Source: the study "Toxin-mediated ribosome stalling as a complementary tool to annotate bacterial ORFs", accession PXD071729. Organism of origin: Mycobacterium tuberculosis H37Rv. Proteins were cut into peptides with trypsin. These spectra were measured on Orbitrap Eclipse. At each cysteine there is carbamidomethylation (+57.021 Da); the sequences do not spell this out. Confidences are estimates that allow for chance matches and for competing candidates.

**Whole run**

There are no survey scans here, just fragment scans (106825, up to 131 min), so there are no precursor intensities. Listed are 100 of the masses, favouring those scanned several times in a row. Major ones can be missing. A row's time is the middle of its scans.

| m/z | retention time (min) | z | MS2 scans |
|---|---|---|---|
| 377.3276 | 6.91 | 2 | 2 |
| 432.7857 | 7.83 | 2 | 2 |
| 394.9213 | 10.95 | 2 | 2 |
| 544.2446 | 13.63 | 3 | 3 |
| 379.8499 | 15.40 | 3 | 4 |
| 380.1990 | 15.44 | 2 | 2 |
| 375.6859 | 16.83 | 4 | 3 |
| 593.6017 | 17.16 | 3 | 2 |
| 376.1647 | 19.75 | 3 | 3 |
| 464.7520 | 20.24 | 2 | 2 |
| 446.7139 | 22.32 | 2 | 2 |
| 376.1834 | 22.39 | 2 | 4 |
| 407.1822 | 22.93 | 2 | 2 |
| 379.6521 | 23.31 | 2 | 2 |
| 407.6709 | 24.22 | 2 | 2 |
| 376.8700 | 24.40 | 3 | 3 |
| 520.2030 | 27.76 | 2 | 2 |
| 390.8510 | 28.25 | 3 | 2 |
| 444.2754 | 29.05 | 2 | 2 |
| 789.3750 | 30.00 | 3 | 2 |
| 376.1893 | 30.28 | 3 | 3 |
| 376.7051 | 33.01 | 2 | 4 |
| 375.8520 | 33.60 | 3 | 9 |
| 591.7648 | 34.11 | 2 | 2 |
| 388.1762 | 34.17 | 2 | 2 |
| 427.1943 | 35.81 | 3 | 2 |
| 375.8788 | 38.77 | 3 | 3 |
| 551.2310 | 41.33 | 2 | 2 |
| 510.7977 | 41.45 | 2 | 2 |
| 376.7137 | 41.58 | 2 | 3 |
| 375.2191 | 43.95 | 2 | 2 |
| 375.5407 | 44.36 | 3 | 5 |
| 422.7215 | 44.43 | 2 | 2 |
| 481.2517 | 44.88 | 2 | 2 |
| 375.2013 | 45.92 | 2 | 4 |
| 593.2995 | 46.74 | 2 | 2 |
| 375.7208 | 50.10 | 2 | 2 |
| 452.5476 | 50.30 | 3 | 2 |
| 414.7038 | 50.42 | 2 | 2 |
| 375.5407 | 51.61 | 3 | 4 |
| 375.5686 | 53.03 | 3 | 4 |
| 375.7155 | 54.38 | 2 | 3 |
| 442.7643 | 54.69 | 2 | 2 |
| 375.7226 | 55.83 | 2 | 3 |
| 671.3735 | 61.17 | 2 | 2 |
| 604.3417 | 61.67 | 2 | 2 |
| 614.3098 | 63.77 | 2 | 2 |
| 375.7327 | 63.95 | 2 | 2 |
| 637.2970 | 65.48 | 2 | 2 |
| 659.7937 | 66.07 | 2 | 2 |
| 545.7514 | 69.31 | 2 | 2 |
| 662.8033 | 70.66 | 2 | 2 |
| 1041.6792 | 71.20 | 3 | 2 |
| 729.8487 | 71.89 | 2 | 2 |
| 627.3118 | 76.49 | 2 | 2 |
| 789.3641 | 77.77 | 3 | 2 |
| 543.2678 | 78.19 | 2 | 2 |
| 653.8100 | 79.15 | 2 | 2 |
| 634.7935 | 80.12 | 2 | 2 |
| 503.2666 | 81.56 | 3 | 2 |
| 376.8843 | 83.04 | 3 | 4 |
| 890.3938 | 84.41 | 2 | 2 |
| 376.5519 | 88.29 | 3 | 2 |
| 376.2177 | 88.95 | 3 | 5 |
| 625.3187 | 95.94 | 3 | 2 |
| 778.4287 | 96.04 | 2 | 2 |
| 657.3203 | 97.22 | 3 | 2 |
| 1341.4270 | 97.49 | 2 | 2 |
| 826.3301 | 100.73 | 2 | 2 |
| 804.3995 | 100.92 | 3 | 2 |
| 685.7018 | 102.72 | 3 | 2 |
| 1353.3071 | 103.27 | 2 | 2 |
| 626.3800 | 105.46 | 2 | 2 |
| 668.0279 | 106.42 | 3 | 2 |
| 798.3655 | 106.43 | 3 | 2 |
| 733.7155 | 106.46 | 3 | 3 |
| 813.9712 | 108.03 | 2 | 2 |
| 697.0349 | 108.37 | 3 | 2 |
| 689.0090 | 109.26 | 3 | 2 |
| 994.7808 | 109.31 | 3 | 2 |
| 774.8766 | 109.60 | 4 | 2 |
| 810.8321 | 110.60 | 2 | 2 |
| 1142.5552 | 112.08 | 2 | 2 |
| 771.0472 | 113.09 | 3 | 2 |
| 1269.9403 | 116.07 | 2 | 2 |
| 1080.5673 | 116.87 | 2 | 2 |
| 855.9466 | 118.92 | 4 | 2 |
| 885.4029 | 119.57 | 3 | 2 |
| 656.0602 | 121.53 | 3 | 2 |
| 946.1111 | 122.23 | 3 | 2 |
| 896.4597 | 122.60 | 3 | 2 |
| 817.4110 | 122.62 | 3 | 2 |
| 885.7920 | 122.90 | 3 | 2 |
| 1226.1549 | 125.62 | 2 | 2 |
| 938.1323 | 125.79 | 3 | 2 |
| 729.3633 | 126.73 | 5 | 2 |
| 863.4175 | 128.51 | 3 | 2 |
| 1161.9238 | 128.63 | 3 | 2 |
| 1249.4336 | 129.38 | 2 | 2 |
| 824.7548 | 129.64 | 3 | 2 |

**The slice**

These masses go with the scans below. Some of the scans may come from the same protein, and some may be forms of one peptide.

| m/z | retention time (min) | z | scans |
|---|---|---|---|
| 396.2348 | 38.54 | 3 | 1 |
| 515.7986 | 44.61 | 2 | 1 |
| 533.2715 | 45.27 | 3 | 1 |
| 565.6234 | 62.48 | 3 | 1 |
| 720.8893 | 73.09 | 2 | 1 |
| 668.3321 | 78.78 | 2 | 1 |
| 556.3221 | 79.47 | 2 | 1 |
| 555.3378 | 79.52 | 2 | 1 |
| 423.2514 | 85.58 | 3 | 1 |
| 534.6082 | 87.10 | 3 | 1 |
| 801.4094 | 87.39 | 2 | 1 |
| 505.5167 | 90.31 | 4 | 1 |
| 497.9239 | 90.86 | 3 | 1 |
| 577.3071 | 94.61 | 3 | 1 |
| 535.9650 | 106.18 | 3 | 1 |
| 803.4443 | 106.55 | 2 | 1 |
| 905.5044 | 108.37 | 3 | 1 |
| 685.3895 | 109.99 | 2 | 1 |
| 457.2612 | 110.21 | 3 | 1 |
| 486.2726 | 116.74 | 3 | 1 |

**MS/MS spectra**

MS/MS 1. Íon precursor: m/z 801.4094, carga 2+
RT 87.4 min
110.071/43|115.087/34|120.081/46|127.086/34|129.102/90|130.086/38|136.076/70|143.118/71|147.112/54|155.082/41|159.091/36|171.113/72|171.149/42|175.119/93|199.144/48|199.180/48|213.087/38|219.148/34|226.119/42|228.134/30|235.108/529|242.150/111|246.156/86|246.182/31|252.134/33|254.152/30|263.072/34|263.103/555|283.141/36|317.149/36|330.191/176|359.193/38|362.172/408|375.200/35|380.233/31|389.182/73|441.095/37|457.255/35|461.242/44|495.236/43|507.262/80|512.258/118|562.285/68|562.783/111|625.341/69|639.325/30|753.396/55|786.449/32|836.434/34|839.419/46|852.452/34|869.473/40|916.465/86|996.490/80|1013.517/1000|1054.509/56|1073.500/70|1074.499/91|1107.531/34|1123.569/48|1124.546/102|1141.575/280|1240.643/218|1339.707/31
Identified fragments: y1 = 175.119, y2 = 246.156, y3 = 375.200, y4 = 512.258, y5 = 625.341, y6 = 753.396, y7 = 916.465, y8 = 1013.517, y8++ = 507.262, y9 = 1141.575, y10 = 1240.643, y11 = 1339.707, b2 = 263.103, b3 = 362.172, b4 = 461.242, y4-NH3 = 495.236, y8-NH3 = 996.490, y9-H2O = 1123.569, y9-NH3 = 1124.546, y9-H2O++ = 562.285, y9-NH3++ = 562.783, a2 = 235.108, int. VV-CO = 171.149, int. VV = 199.144, int. QP = 226.119, int. VQ = 228.134, int. QI = 242.150, int. QPY = 389.182, int. PYQIH = 639.325, immonium H = 110.071, immonium F = 120.081, immonium Y = 136.076
Suggested sequence: DFVVQPYQIHEAR, almost certain
Protein: Indole-3-glycerol phosphate synthase (trpC, P9WFX7)

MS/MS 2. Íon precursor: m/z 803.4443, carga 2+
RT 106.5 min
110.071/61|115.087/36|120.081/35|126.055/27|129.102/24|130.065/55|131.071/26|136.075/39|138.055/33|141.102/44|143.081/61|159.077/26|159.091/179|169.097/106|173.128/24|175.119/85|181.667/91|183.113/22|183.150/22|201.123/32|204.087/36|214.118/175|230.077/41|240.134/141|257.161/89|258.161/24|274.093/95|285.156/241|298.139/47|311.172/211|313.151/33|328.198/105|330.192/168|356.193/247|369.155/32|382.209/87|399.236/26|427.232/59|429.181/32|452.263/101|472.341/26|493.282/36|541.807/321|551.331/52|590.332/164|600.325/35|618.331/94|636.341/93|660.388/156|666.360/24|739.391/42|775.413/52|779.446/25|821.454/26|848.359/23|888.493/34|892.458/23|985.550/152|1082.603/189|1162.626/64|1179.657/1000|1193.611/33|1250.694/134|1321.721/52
Identified fragments: y1 = 175.119, y6 = 660.388, y7 = 775.413, y8 = 888.493, y9 = 985.550, y9++ = 493.282, y10 = 1082.603, y10++ = 541.807, y11 = 1179.657, y11++ = 590.332, y12 = 1250.694, y13 = 1321.721, b2 = 143.081, b3 = 214.118, b4 = 285.156, b5 = 356.193, b6 = 427.232, y11-NH3 = 1162.626, a2 = 115.087, a4 = 257.161, a5 = 328.198, a6 = 399.236, int. AP-CO = 141.102, int. AP = 169.097, int. AAP = 240.134, int. AAAP = 311.172
Suggested sequence: AAAAAAPPPLDVMAALR, almost certain
Protein: Indole-3-glycerol phosphate synthase (trpC, P9WFX7)
Probable co-eluting peptide: NDDEPAEMLSIADVEIDVPAHK, 3+, precursor 803.38. Ions: b2 = 230.077, y4 = 452.263, y5 = 551.331, y6 = 666.360, y7 = 779.446, y11 = 1193.611

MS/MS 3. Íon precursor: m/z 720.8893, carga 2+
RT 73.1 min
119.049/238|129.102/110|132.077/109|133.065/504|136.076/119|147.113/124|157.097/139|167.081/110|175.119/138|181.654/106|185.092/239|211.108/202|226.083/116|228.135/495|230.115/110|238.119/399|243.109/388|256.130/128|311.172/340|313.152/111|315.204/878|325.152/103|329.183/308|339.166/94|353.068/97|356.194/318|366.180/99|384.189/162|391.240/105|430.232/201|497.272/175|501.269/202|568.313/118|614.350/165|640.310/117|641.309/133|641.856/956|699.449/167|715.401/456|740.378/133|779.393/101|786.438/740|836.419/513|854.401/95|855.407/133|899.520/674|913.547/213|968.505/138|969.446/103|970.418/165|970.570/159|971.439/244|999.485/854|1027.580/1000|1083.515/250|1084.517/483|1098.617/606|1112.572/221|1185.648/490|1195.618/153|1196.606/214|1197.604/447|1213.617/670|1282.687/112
Identified fragments: y1 = 147.113, y3 = 315.204, y4 = 430.232, y5 = 501.269, y6 = 614.350, y7 = 715.401, y8 = 786.438, y9 = 899.520, y11 = 1027.580, y12 = 1098.617, y13 = 1185.648, y14++ = 641.856, b3 = 256.130, y1-H2O = 129.102, b3-H2O = 238.119, b4-H2O = 325.152, a3 = 228.135, int. SP-CO = 157.097, int. SP-H2O = 167.081, int. SP = 185.092, int. PSAG = 313.152, int. PSAGA = 384.189, int. PSAGAL = 497.272
Suggested sequence: ASPSAGALATIADPAK, almost certain
Protein: Indole-3-glycerol phosphate synthase (trpC, P9WFX7)
Probable co-eluting peptide: VQTIYGGTTEIMK, 2+, precursor 720.88. Ions: b3 = 329.183, y3 = 391.240, y8 = 836.419, y9 = 999.485, y10 = 1112.572, y11 = 1213.617

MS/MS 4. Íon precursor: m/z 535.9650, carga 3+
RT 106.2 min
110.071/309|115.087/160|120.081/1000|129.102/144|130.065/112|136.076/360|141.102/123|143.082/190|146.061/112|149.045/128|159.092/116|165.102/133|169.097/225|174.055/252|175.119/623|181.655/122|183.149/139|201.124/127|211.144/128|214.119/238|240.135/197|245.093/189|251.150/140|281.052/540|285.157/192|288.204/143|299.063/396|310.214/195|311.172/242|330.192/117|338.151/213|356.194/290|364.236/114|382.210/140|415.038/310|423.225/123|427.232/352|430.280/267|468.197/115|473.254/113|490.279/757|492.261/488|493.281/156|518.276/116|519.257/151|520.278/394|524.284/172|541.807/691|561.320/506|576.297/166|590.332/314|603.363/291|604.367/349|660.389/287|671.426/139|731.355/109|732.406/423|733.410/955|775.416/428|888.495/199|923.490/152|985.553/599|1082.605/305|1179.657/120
The same neutral mass as scan 2, in a different charge state and at about the same time. Recurring here: that scan's y7, y8, y9, y9++, y10, y10++, y11 and y11++.
Identified fragments: y1 = 175.119, y2 = 288.204, y4 = 430.280, y5 = 561.320, y6 = 660.389, y7 = 775.416, y8 = 888.495, y9 = 985.553, y9++ = 493.281, y10 = 1082.605, y10++ = 541.807, y11 = 1179.657, y11++ = 590.332, y15++ = 732.406, b2 = 143.082, b3 = 214.119, b4 = 285.157, b5 = 356.194, b6 = 427.232, b7 = 524.284, a2 = 115.087, int. AAP = 240.135, int. AAAP = 311.172, int. PPLD = 423.225, int. PPPLD = 520.278
Suggested sequence: AAAAAAPPPLDVMAALR, almost certain
Protein: Indole-3-glycerol phosphate synthase (trpC, P9WFX7)

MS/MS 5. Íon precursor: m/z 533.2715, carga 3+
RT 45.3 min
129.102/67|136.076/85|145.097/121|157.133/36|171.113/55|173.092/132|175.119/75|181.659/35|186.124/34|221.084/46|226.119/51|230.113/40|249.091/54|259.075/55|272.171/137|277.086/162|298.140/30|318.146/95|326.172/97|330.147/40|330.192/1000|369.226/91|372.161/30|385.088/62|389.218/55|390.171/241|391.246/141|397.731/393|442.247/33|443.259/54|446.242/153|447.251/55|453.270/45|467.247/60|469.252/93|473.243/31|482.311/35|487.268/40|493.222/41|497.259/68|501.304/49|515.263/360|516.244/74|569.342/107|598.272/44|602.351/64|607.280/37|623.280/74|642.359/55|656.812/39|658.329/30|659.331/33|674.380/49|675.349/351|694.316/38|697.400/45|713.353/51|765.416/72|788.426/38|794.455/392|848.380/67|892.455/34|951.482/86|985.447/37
Identified fragments: y1 = 175.119, y7 = 848.380, y8 = 985.447, y8++ = 493.222, y10++ = 607.280, y11++ = 656.812, y12++ = 713.353, b2 = 173.092, y10-H2O++ = 598.272, a2 = 145.097
Suggested sequence: TALVEVHTEQEADR, about even
Protein: Indole-3-glycerol phosphate synthase (trpC, P9WFX7), if the peptide is right

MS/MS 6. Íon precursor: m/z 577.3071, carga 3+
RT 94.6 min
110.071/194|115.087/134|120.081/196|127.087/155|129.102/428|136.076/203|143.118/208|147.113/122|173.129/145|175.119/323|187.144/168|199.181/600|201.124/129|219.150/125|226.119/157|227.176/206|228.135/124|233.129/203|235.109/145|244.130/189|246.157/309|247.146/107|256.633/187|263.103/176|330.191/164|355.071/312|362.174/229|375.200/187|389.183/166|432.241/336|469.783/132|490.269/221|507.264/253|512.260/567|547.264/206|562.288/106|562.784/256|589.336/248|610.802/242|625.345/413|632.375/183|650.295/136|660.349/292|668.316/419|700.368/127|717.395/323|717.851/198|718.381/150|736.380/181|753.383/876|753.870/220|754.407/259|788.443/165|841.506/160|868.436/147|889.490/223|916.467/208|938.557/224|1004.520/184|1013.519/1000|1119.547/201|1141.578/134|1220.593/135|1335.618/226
Relative to scan 1, the neutral mass is about 128.10 Da heavier. Recurring here: scan 1's y2, y3, y4, y5, y7, y8, y8++ and y9. Shifted by that mass: scan 1's b3 to 490.269 (b4 here), b4 to 589.336 (b5 here).
Identified fragments: y1 = 175.119, y2 = 246.157, y3 = 375.200, y4 = 512.260, y4++ = 256.633, y5 = 625.345, y7 = 916.467, y8 = 1013.519, y8++ = 507.264, y9 = 1141.578, b2 = 244.130, b4 = 490.269, b5 = 589.336, b6 = 717.395, y6-NH3 = 736.380, y9-H2O++ = 562.288, y9-NH3++ = 562.784, b2-H2O = 226.119, b6-NH3 = 700.368, int. DFV = 362.174, int. QPY = 389.183, immonium H = 110.071, immonium F = 120.081, immonium Y = 136.076
Suggested sequence: KDFVVQPYQIHEAR, almost certain
Protein: Indole-3-glycerol phosphate synthase (trpC, P9WFX7)

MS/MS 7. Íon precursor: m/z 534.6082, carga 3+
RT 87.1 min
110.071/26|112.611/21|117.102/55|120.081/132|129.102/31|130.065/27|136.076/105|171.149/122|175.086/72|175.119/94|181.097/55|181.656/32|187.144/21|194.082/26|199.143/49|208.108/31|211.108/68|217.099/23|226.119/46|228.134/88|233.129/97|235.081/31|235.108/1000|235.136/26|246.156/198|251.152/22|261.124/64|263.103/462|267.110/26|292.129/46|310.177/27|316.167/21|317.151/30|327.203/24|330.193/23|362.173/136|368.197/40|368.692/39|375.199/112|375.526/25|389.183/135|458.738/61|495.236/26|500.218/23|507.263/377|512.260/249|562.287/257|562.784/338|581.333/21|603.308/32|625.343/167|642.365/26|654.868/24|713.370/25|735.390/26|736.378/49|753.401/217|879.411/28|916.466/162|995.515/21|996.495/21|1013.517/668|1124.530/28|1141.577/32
Same neutral mass as scan 1, at another charge and at about the same time. Recurring here: that scan's y3, y4, y5, y6, y7, y8, y8++ and y9.
Identified fragments: y1 = 175.119, y2 = 246.156, y3 = 375.199, y4 = 512.260, y5 = 625.343, y6 = 753.401, y7 = 916.466, y7++ = 458.738, y8 = 1013.517, y8++ = 507.263, y9 = 1141.577, b2 = 263.103, b3 = 362.173, y4-NH3 = 495.236, y6-H2O = 735.390, y6-NH3 = 736.378, y6-H2O++ = 368.197, y6-NH3++ = 368.692, y8-H2O = 995.515, y8-NH3 = 996.495, y9-H2O++ = 562.287, y9-NH3++ = 562.784, a2 = 235.108, int. VV-CO = 171.149, int. VV = 199.143, int. QP = 226.119, int. VQ = 228.134, int. PY-CO = 233.129, int. IH = 251.152, int. PY = 261.124, int. HE = 267.110, int. YQ = 292.129, int. VVQ = 327.203, int. QPY = 389.183, immonium H = 110.071, immonium F = 120.081, immonium Y = 136.076
Suggested sequence: DFVVQPYQIHEAR, almost certain
Protein: Indole-3-glycerol phosphate synthase (trpC, P9WFX7)

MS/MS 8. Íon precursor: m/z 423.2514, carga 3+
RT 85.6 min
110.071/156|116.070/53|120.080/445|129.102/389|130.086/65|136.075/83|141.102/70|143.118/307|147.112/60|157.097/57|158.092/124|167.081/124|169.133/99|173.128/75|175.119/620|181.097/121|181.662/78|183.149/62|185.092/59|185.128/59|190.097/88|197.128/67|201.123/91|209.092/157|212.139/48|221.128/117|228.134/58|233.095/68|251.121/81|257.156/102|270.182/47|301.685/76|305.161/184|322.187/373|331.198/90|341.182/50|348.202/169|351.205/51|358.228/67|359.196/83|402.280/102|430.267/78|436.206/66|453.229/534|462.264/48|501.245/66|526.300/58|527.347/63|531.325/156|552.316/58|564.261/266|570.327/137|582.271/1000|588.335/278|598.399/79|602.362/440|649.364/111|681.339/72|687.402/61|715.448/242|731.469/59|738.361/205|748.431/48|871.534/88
Identified fragments: y1 = 175.119, y3 = 402.280, y4 = 531.325, y5 = 602.362, y5++ = 301.685, y6 = 715.448, y6++ = 358.228, y8 = 871.534, y1-NH3 = 158.092, y4-H2O++ = 257.156, b2-H2O = 209.092, int. GIG = 228.134, int. IGV = 270.182
Suggested sequence: EPGIGVIAEVKR, almost certain
Protein: Indole-3-glycerol phosphate synthase (trpC, P9WFX7)

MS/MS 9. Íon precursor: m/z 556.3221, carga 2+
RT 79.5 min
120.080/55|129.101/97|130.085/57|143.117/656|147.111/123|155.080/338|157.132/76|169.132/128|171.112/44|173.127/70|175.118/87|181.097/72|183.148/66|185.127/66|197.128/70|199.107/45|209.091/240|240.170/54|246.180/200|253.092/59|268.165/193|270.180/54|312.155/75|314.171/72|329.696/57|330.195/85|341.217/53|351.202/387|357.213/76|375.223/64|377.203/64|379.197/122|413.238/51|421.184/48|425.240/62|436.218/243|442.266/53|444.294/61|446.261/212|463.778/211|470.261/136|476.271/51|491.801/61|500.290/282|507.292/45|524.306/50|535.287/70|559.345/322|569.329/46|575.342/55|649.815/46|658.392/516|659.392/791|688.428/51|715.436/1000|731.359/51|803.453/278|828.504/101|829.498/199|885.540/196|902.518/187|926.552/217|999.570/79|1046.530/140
Relative to scan 8, the neutral mass is about 156.10 Da lighter. Moved by the same mass: scan 8's y3 to 246.180 (y2 here), y4 to 375.223 (y3 here), y5 to 446.261 (y4 here), y6 to 559.345 (y5 here), y8 to 715.436 (y7 here).
Identified fragments: y1 = 147.111, y2 = 246.180, y3 = 375.223, y4 = 446.261, y5 = 559.345, y7 = 715.436, y9 = 885.540, y10++ = 491.801, y1-H2O = 129.101, y1-NH3 = 130.085, y3-H2O = 357.213, b2-H2O = 209.091, b4-H2O = 379.197, b5-H2O = 436.218, b6-H2O = 535.287, a2 = 199.107, int. PGI = 268.165, int. IGV = 270.180, int. IAE = 314.171, int. GVIA = 341.217, int. VIAE = 413.238
Suggested sequence: EPGIGVIAEVK, almost certain
Protein: Indole-3-glycerol phosphate synthase (trpC, P9WFX7)

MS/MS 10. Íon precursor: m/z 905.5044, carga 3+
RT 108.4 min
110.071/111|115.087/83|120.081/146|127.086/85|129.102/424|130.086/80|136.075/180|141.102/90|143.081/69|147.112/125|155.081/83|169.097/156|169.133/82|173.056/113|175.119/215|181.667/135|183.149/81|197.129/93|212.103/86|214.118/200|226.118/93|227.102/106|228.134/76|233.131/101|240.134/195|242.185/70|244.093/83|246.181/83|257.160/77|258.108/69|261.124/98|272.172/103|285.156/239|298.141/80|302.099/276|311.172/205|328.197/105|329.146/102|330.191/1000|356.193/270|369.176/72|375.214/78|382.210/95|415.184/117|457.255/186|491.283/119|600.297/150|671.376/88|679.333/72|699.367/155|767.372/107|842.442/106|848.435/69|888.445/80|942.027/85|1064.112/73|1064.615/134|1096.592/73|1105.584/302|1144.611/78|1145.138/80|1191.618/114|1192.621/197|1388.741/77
Relative to scan 2, the neutral mass is about 1108.62 Da heavier. The peaks in common include scan 2's b2, b3, b4 and b5.
Identified fragments: y1 = 147.112, y2 = 246.181, b2 = 143.081, b3 = 214.118, b4 = 285.156, b5 = 356.193, y1-H2O = 129.102, y1-NH3 = 130.086, a2 = 115.087, a4 = 257.160, a5 = 328.197
Suggested sequence: AAAAAAPPPLDVM(+15.99)AALREPGIGVIAEVK, highly likely
Protein: Indole-3-glycerol phosphate synthase (trpC, P9WFX7)

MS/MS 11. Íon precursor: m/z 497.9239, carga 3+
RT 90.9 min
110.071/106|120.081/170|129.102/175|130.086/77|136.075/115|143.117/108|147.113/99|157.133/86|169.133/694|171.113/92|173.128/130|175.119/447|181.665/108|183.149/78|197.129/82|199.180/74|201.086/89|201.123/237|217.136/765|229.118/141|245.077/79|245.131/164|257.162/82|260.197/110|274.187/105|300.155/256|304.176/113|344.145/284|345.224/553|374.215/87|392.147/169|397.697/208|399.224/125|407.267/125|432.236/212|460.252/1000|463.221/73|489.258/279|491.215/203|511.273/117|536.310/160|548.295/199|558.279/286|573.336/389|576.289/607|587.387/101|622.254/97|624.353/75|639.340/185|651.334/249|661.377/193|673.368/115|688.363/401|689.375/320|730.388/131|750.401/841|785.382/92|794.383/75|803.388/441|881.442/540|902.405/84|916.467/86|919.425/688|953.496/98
Identified fragments: y1 = 175.119, y2 = 274.187, y3 = 345.224, y4 = 460.252, y5 = 573.336, y6 = 688.363, y7 = 803.388, y8 = 916.467, b2 = 304.176, b3 = 432.236, b4 = 489.258, b4++ = 245.131, b5 = 576.289, b6 = 689.375, b8 = 919.425, y2-NH3 = 257.162, y7-H2O = 785.382, b5-H2O = 558.279, b8-NH3 = 902.405, a5 = 548.295, a6 = 661.377, int. AV-CO = 143.117, int. AV = 171.113, int. SL-CO = 173.128, int. SL = 201.123, int. LD = 229.118, int. LDA = 300.155, int. LDD = 344.145, int. LDAV = 399.224, immonium F = 120.081
Suggested sequence: RFQGSLDDLDAVR, almost certain
Protein: Indole-3-glycerol phosphate synthase (trpC, P9WFX7)
Probable co-eluting peptide: IMVDEFIK, 2+, precursor 497.77. Ions: y1 = 147.113, y2 = 260.197, y3 = 407.267, y4 = 536.310, y5 = 651.334, y6 = 750.401, y7 = 881.442

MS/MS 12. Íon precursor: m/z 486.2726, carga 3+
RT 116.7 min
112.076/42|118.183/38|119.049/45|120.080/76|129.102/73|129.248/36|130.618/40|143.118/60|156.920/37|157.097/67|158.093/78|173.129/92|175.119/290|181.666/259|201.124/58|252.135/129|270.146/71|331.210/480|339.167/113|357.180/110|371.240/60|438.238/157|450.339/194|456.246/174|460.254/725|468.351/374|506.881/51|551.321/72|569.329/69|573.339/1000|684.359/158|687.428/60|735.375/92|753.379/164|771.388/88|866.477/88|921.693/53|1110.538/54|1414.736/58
Identified fragments: y1 = 175.119, y3 = 331.210, y4 = 460.254, y5 = 573.339, b4 = 357.180, b5 = 456.246, b6 = 569.329, b7 = 684.359, b8 = 771.388, y1-NH3 = 158.093, b4-H2O = 339.167, b5-H2O = 438.238, b6-H2O = 551.321, b8-H2O = 753.379, b9-H2O = 866.477, a2 = 157.097, int. TV-CO = 173.129, int. TV = 201.124, int. PAT-H2O = 252.135, int. PAT = 270.146
Suggested sequence: SPATVLDSILEGVR, almost certain
Protein: Indole-3-glycerol phosphate synthase (trpC, P9WFX7)

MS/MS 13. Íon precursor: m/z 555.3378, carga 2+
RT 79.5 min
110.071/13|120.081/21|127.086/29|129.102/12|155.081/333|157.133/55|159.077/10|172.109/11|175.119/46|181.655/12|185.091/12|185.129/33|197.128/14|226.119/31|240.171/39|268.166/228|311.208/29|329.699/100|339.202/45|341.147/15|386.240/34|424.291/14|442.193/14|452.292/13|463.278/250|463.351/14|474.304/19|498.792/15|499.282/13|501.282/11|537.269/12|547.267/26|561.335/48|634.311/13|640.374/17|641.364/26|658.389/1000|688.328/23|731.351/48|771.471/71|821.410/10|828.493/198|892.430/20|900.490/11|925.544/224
Identified fragments: y1 = 175.119, y4 = 474.304, y5 = 561.335, y6 = 658.389, y6++ = 329.699, y7 = 771.471, y7++ = 386.240, y8 = 828.493, y9 = 925.544, y9++ = 463.278, y10++ = 498.792, b2 = 185.129, b4 = 339.202, b5 = 452.292, y6-H2O = 640.374, y6-NH3 = 641.364, a2 = 157.133, a4 = 311.208, a5 = 424.291, int. PG-CO = 127.086, int. PG = 155.081, int. PS = 185.091, int. APG = 226.119, int. PGL = 268.166
Suggested sequence: IAPGLPSSVIR, almost certain
Protein: Indole-3-glycerol phosphate synthase (trpC, P9WFX7)

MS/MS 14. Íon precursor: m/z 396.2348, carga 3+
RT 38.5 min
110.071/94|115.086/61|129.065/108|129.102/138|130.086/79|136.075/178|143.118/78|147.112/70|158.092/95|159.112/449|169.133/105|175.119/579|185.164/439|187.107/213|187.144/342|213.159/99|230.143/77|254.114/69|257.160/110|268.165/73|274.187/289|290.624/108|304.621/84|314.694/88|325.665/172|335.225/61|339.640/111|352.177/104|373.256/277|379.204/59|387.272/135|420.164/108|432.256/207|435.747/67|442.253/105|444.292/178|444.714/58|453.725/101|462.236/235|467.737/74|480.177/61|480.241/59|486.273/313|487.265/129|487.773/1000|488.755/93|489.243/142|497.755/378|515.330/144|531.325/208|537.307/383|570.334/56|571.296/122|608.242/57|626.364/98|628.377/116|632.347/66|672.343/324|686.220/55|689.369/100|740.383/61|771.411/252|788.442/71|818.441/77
Identified fragments: y1 = 175.119, y3++ = 230.143, y5 = 689.369, y6 = 788.442, y8++ = 487.773, y9++ = 537.307, b2 = 213.159, y1-NH3 = 158.092, y3-NH3 = 442.253, y4-NH3 = 571.296, y5-NH3 = 672.343, y6-NH3 = 771.411, y7-NH3++ = 435.747, a2 = 185.164
Suggested sequence: IVSVVTEQRR, almost certain
Protein: Indole-3-glycerol phosphate synthase (trpC, P9WFX7)

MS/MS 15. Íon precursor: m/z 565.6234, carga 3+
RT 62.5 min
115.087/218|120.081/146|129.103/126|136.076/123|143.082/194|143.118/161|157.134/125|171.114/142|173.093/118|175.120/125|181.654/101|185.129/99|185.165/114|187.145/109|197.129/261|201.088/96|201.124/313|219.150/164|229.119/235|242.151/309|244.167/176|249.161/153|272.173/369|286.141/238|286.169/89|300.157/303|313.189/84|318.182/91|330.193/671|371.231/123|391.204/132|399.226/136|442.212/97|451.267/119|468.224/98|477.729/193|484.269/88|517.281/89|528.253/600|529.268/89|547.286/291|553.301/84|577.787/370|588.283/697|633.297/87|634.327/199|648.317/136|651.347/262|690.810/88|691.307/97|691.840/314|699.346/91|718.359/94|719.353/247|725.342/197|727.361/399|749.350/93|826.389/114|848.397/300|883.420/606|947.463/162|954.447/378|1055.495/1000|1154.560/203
Identified fragments: y2 = 244.167, y5 = 588.283, y6 = 725.342, y7 = 826.389, y8 = 883.420, y8++ = 442.212, y9 = 954.447, y9++ = 477.729, y10 = 1055.495, y10++ = 528.253, y11 = 1154.560, y11++ = 577.787, y12++ = 634.327, y13++ = 691.840, y14++ = 727.361, b2 = 143.082, b3 = 242.151, b4 = 313.189, y1-H2O = 129.103, y14-H2O++ = 718.359, a2 = 115.087, int. AV-CO = 143.118, int. AV = 171.114, int. TA = 173.093, int. VT = 201.124, int. DL = 229.119, int. VAD = 286.141, int. ADL = 300.157, int. VADL = 399.226
Suggested sequence: AAVADLVTAGTHPSCPK, almost certain
Protein: Indole-3-glycerol phosphate synthase (trpC, P9WFX7)

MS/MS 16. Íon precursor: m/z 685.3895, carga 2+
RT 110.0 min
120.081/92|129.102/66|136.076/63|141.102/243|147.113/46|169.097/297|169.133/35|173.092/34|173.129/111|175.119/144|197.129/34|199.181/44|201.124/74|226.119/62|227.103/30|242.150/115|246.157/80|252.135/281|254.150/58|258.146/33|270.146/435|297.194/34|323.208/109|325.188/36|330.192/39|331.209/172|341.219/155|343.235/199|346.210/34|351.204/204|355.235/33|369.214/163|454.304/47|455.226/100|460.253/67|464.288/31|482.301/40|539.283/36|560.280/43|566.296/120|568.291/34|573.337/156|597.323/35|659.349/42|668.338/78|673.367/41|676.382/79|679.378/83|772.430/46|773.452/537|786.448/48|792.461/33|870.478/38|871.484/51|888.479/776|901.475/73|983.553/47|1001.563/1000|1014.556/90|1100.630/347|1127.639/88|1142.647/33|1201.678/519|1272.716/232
Compared with scan 12, the neutral mass is about 87.03 Da lighter. Shared peaks include that scan's y1, y3, y4 and y5. Shifted by that mass: that scan's b4 to 270.146 (b3 here), b5 to 369.214 (b4 here), b6 to 482.301 (b5 here), b7 to 597.323 (b6 here).
Identified fragments: y1 = 175.119, y3 = 331.209, y4 = 460.253, y5 = 573.337, y7 = 773.452, y8 = 888.479, y9 = 1001.563, y10 = 1100.630, y11 = 1201.678, y12 = 1272.716, b2 = 169.097, b3 = 270.146, b4 = 369.214, b5 = 482.301, b6 = 597.323, y9-H2O = 983.553, b3-H2O = 252.135, b4-H2O = 351.204, b5-H2O = 464.288, a2 = 141.102, a3 = 242.150, a4 = 341.219, a5 = 454.304, precursor-H2O++ = 676.382, int. AT = 173.092, int. TV-CO = 173.129, int. TV = 201.124
Suggested sequence: PATVLDSILEGVR, almost certain
Protein: Indole-3-glycerol phosphate synthase (trpC, P9WFX7)

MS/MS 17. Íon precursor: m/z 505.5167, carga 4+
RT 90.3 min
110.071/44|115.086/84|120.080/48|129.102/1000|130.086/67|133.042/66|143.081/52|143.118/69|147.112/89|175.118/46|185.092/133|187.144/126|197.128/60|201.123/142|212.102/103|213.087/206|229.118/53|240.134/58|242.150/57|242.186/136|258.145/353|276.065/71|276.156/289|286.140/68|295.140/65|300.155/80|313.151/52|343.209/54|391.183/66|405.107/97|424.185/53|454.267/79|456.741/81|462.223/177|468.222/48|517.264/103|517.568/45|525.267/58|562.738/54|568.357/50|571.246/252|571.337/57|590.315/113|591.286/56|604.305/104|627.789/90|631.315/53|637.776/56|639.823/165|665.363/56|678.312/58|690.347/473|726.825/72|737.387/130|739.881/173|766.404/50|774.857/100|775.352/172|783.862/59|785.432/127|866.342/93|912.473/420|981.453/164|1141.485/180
Against scan 15, this peptide measures about 324.19 Da heavier. Shared peaks include scan 15's b2 and b3. Moved by the same mass, divided by the ion's charge: scan 15's y2 to 568.357 (y5 here), y5 to 912.473 (y8 here), y8++ to 604.305 (y11++ here), y9++ to 639.823 (y12++ here), y10++ to 690.347 (y13++ here).
Identified fragments: y1 = 175.118, y3 = 343.209, y5 = 568.357, y8 = 912.473, y8++ = 456.741, y9++ = 525.267, y11++ = 604.305, y12++ = 639.823, y13++ = 690.347, y14++ = 739.881, b2 = 143.081, b3 = 242.150, y12-NH3++ = 631.315, a2 = 115.086, int. VAD = 286.140, int. ADL = 300.155, immonium H = 110.071, immonium C(cam) = 133.042
Suggested sequence: AAVADLVTAGTHPSCPKPAR, almost certain
Protein: Indole-3-glycerol phosphate synthase (trpC, P9WFX7)

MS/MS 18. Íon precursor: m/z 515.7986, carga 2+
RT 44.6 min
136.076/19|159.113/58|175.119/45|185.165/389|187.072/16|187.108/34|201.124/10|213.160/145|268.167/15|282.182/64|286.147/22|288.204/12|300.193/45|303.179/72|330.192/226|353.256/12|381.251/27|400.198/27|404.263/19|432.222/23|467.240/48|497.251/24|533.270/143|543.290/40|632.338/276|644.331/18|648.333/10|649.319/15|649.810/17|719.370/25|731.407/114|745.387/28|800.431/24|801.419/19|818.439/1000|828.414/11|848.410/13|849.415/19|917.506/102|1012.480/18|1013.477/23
Relative to scan 14, the neutral mass is about 156.10 Da lighter. Recurring here: scan 14's b2 and y1. Shifted by that mass: that scan's y5 to 533.270 (y4 here), y6 to 632.338 (y5 here).
Identified fragments: y1 = 175.119, y2 = 303.179, y3 = 432.222, y4 = 533.270, y5 = 632.338, y6 = 731.407, y7 = 818.439, y8 = 917.506, b2 = 213.160, b3 = 300.193, y7-H2O = 800.431, y7-NH3 = 801.419, b3-H2O = 282.182, b4-H2O = 381.251, a2 = 185.165, int. VS-CO = 159.113, int. VS = 187.108, int. VT = 201.124
Suggested sequence: IVSVVTEQR, almost certain
Protein: Indole-3-glycerol phosphate synthase (trpC, P9WFX7)
Probable co-eluting peptide: GGMGEVYEAEDTRK, 3+, precursor 514.57. Ions: y3 = 404.263, y5 = 648.333, y6 = 719.370, y7 = 848.410

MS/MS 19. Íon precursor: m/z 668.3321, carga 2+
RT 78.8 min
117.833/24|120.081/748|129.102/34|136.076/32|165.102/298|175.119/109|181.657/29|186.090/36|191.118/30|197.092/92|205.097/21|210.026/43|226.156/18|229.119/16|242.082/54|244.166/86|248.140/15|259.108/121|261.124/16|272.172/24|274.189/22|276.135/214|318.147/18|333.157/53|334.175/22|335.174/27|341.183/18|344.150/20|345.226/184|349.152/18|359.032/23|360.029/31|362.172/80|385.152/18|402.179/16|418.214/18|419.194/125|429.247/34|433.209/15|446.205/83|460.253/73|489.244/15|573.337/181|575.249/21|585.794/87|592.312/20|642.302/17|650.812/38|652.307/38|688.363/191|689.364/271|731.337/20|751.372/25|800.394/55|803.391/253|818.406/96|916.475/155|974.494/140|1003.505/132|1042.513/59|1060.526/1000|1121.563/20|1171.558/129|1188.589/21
Against scan 11, this peptide measures about 156.10 Da lighter. Recurring here: scan 11's y1, y2, y3, y4, y5, y6, y7 and y8. Moved by the same mass: scan 11's b3 to 276.135 (b2 here), b4 to 333.157 (b3 here).
Identified fragments: y1 = 175.119, y2 = 274.189, y3 = 345.226, y4 = 460.253, y5 = 573.337, y6 = 688.363, y7 = 803.391, y8 = 916.475, y9 = 1003.505, y10 = 1060.526, y11 = 1188.589, b2 = 276.135, b3 = 333.157, y10-H2O = 1042.513, y11-NH3 = 1171.558, y11-H2O++ = 585.794, b2-NH3 = 259.108, b4-H2O = 402.179, a2 = 248.140, int. QG = 186.090, int. LD = 229.119, immonium F = 120.081
Suggested sequence: FQGSLDDLDAVR, almost certain
Protein: Indole-3-glycerol phosphate synthase (trpC, P9WFX7)

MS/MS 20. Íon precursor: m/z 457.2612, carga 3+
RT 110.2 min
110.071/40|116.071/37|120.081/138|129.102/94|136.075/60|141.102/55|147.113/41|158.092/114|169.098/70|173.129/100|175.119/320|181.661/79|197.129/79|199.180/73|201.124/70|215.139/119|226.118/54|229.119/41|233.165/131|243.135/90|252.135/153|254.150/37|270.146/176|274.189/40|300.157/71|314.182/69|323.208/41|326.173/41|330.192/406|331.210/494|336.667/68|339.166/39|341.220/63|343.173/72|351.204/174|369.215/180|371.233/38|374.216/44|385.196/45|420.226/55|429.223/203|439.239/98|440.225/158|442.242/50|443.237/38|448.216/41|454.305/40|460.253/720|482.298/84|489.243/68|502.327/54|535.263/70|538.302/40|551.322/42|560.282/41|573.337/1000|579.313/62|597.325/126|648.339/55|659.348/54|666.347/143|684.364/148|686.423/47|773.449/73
Same neutral mass as scan 16, in a different charge state and at about the same time. The peaks in common include scan 16's b4, b5, b6, y1, y3, y4, y5 and y7.
Identified fragments: y1 = 175.119, y2 = 274.189, y3 = 331.210, y4 = 460.253, y5 = 573.337, y6 = 686.423, y7 = 773.449, b2 = 169.098, b3 = 270.146, b4 = 369.215, b5 = 482.298, b6 = 597.325, b7 = 684.364, y1-NH3 = 158.092, y3-NH3 = 314.182, y4-H2O = 442.242, b3-H2O = 252.135, b4-H2O = 351.204, b6-H2O = 579.313, b7-H2O = 666.347, a2 = 141.102, a4 = 341.220, a5 = 454.305, int. TV-CO = 173.129, int. TV = 201.124, int. LE-CO = 215.139, int. LD = 229.119, int. LE = 243.135, int. LEG = 300.157
Suggested sequence: PATVLDSILEGVR, almost certain
Protein: Indole-3-glycerol phosphate synthase (trpC, P9WFX7)

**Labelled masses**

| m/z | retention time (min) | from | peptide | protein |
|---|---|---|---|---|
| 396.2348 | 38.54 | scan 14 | IVSVVTEQRR | trpC |
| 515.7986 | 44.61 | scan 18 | IVSVVTEQR | trpC |
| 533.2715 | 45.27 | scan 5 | TALVEVHTEQEADR (only a guess) | trpC, if the peptide is right |
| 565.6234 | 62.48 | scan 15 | AAVADLVTAGTHPSCPK | trpC |
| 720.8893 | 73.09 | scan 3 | ASPSAGALATIADPAK | trpC |
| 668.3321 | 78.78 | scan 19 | FQGSLDDLDAVR | trpC |
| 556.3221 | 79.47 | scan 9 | EPGIGVIAEVK | trpC |
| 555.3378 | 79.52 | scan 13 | IAPGLPSSVIR | trpC |
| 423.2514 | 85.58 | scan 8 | EPGIGVIAEVKR | trpC |
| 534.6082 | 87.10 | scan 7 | DFVVQPYQIHEAR | trpC |
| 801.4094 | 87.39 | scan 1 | DFVVQPYQIHEAR | trpC |
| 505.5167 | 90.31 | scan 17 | AAVADLVTAGTHPSCPKPAR | trpC |
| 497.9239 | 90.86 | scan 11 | RFQGSLDDLDAVR | trpC |
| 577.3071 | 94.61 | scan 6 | KDFVVQPYQIHEAR | trpC |
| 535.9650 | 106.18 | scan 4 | AAAAAAPPPLDVMAALR | trpC |
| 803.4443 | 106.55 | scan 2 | AAAAAAPPPLDVMAALR | trpC |
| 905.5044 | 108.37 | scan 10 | AAAAAAPPPLDVM(+15.99)AALREPGIGVIAEVK | trpC |
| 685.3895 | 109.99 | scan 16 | PATVLDSILEGVR | trpC |
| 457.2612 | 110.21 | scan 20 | PATVLDSILEGVR | trpC |
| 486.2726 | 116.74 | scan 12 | SPATVLDSILEGVR | trpC |

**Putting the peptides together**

- Scans 1, 2, 3, 4, 6, 7, 8, 9, 10, 11, 12, 13, 14, 15, 16, 17, 18, 19 and 20: 16 peptides of Indole-3-glycerol phosphate synthase (trpC, P9WFX7). These scans cover residues 2-15, 32-76, 88-109, 119-132, 206-216 and 253-272 of its 272 residues. Scan 5 may belong here too.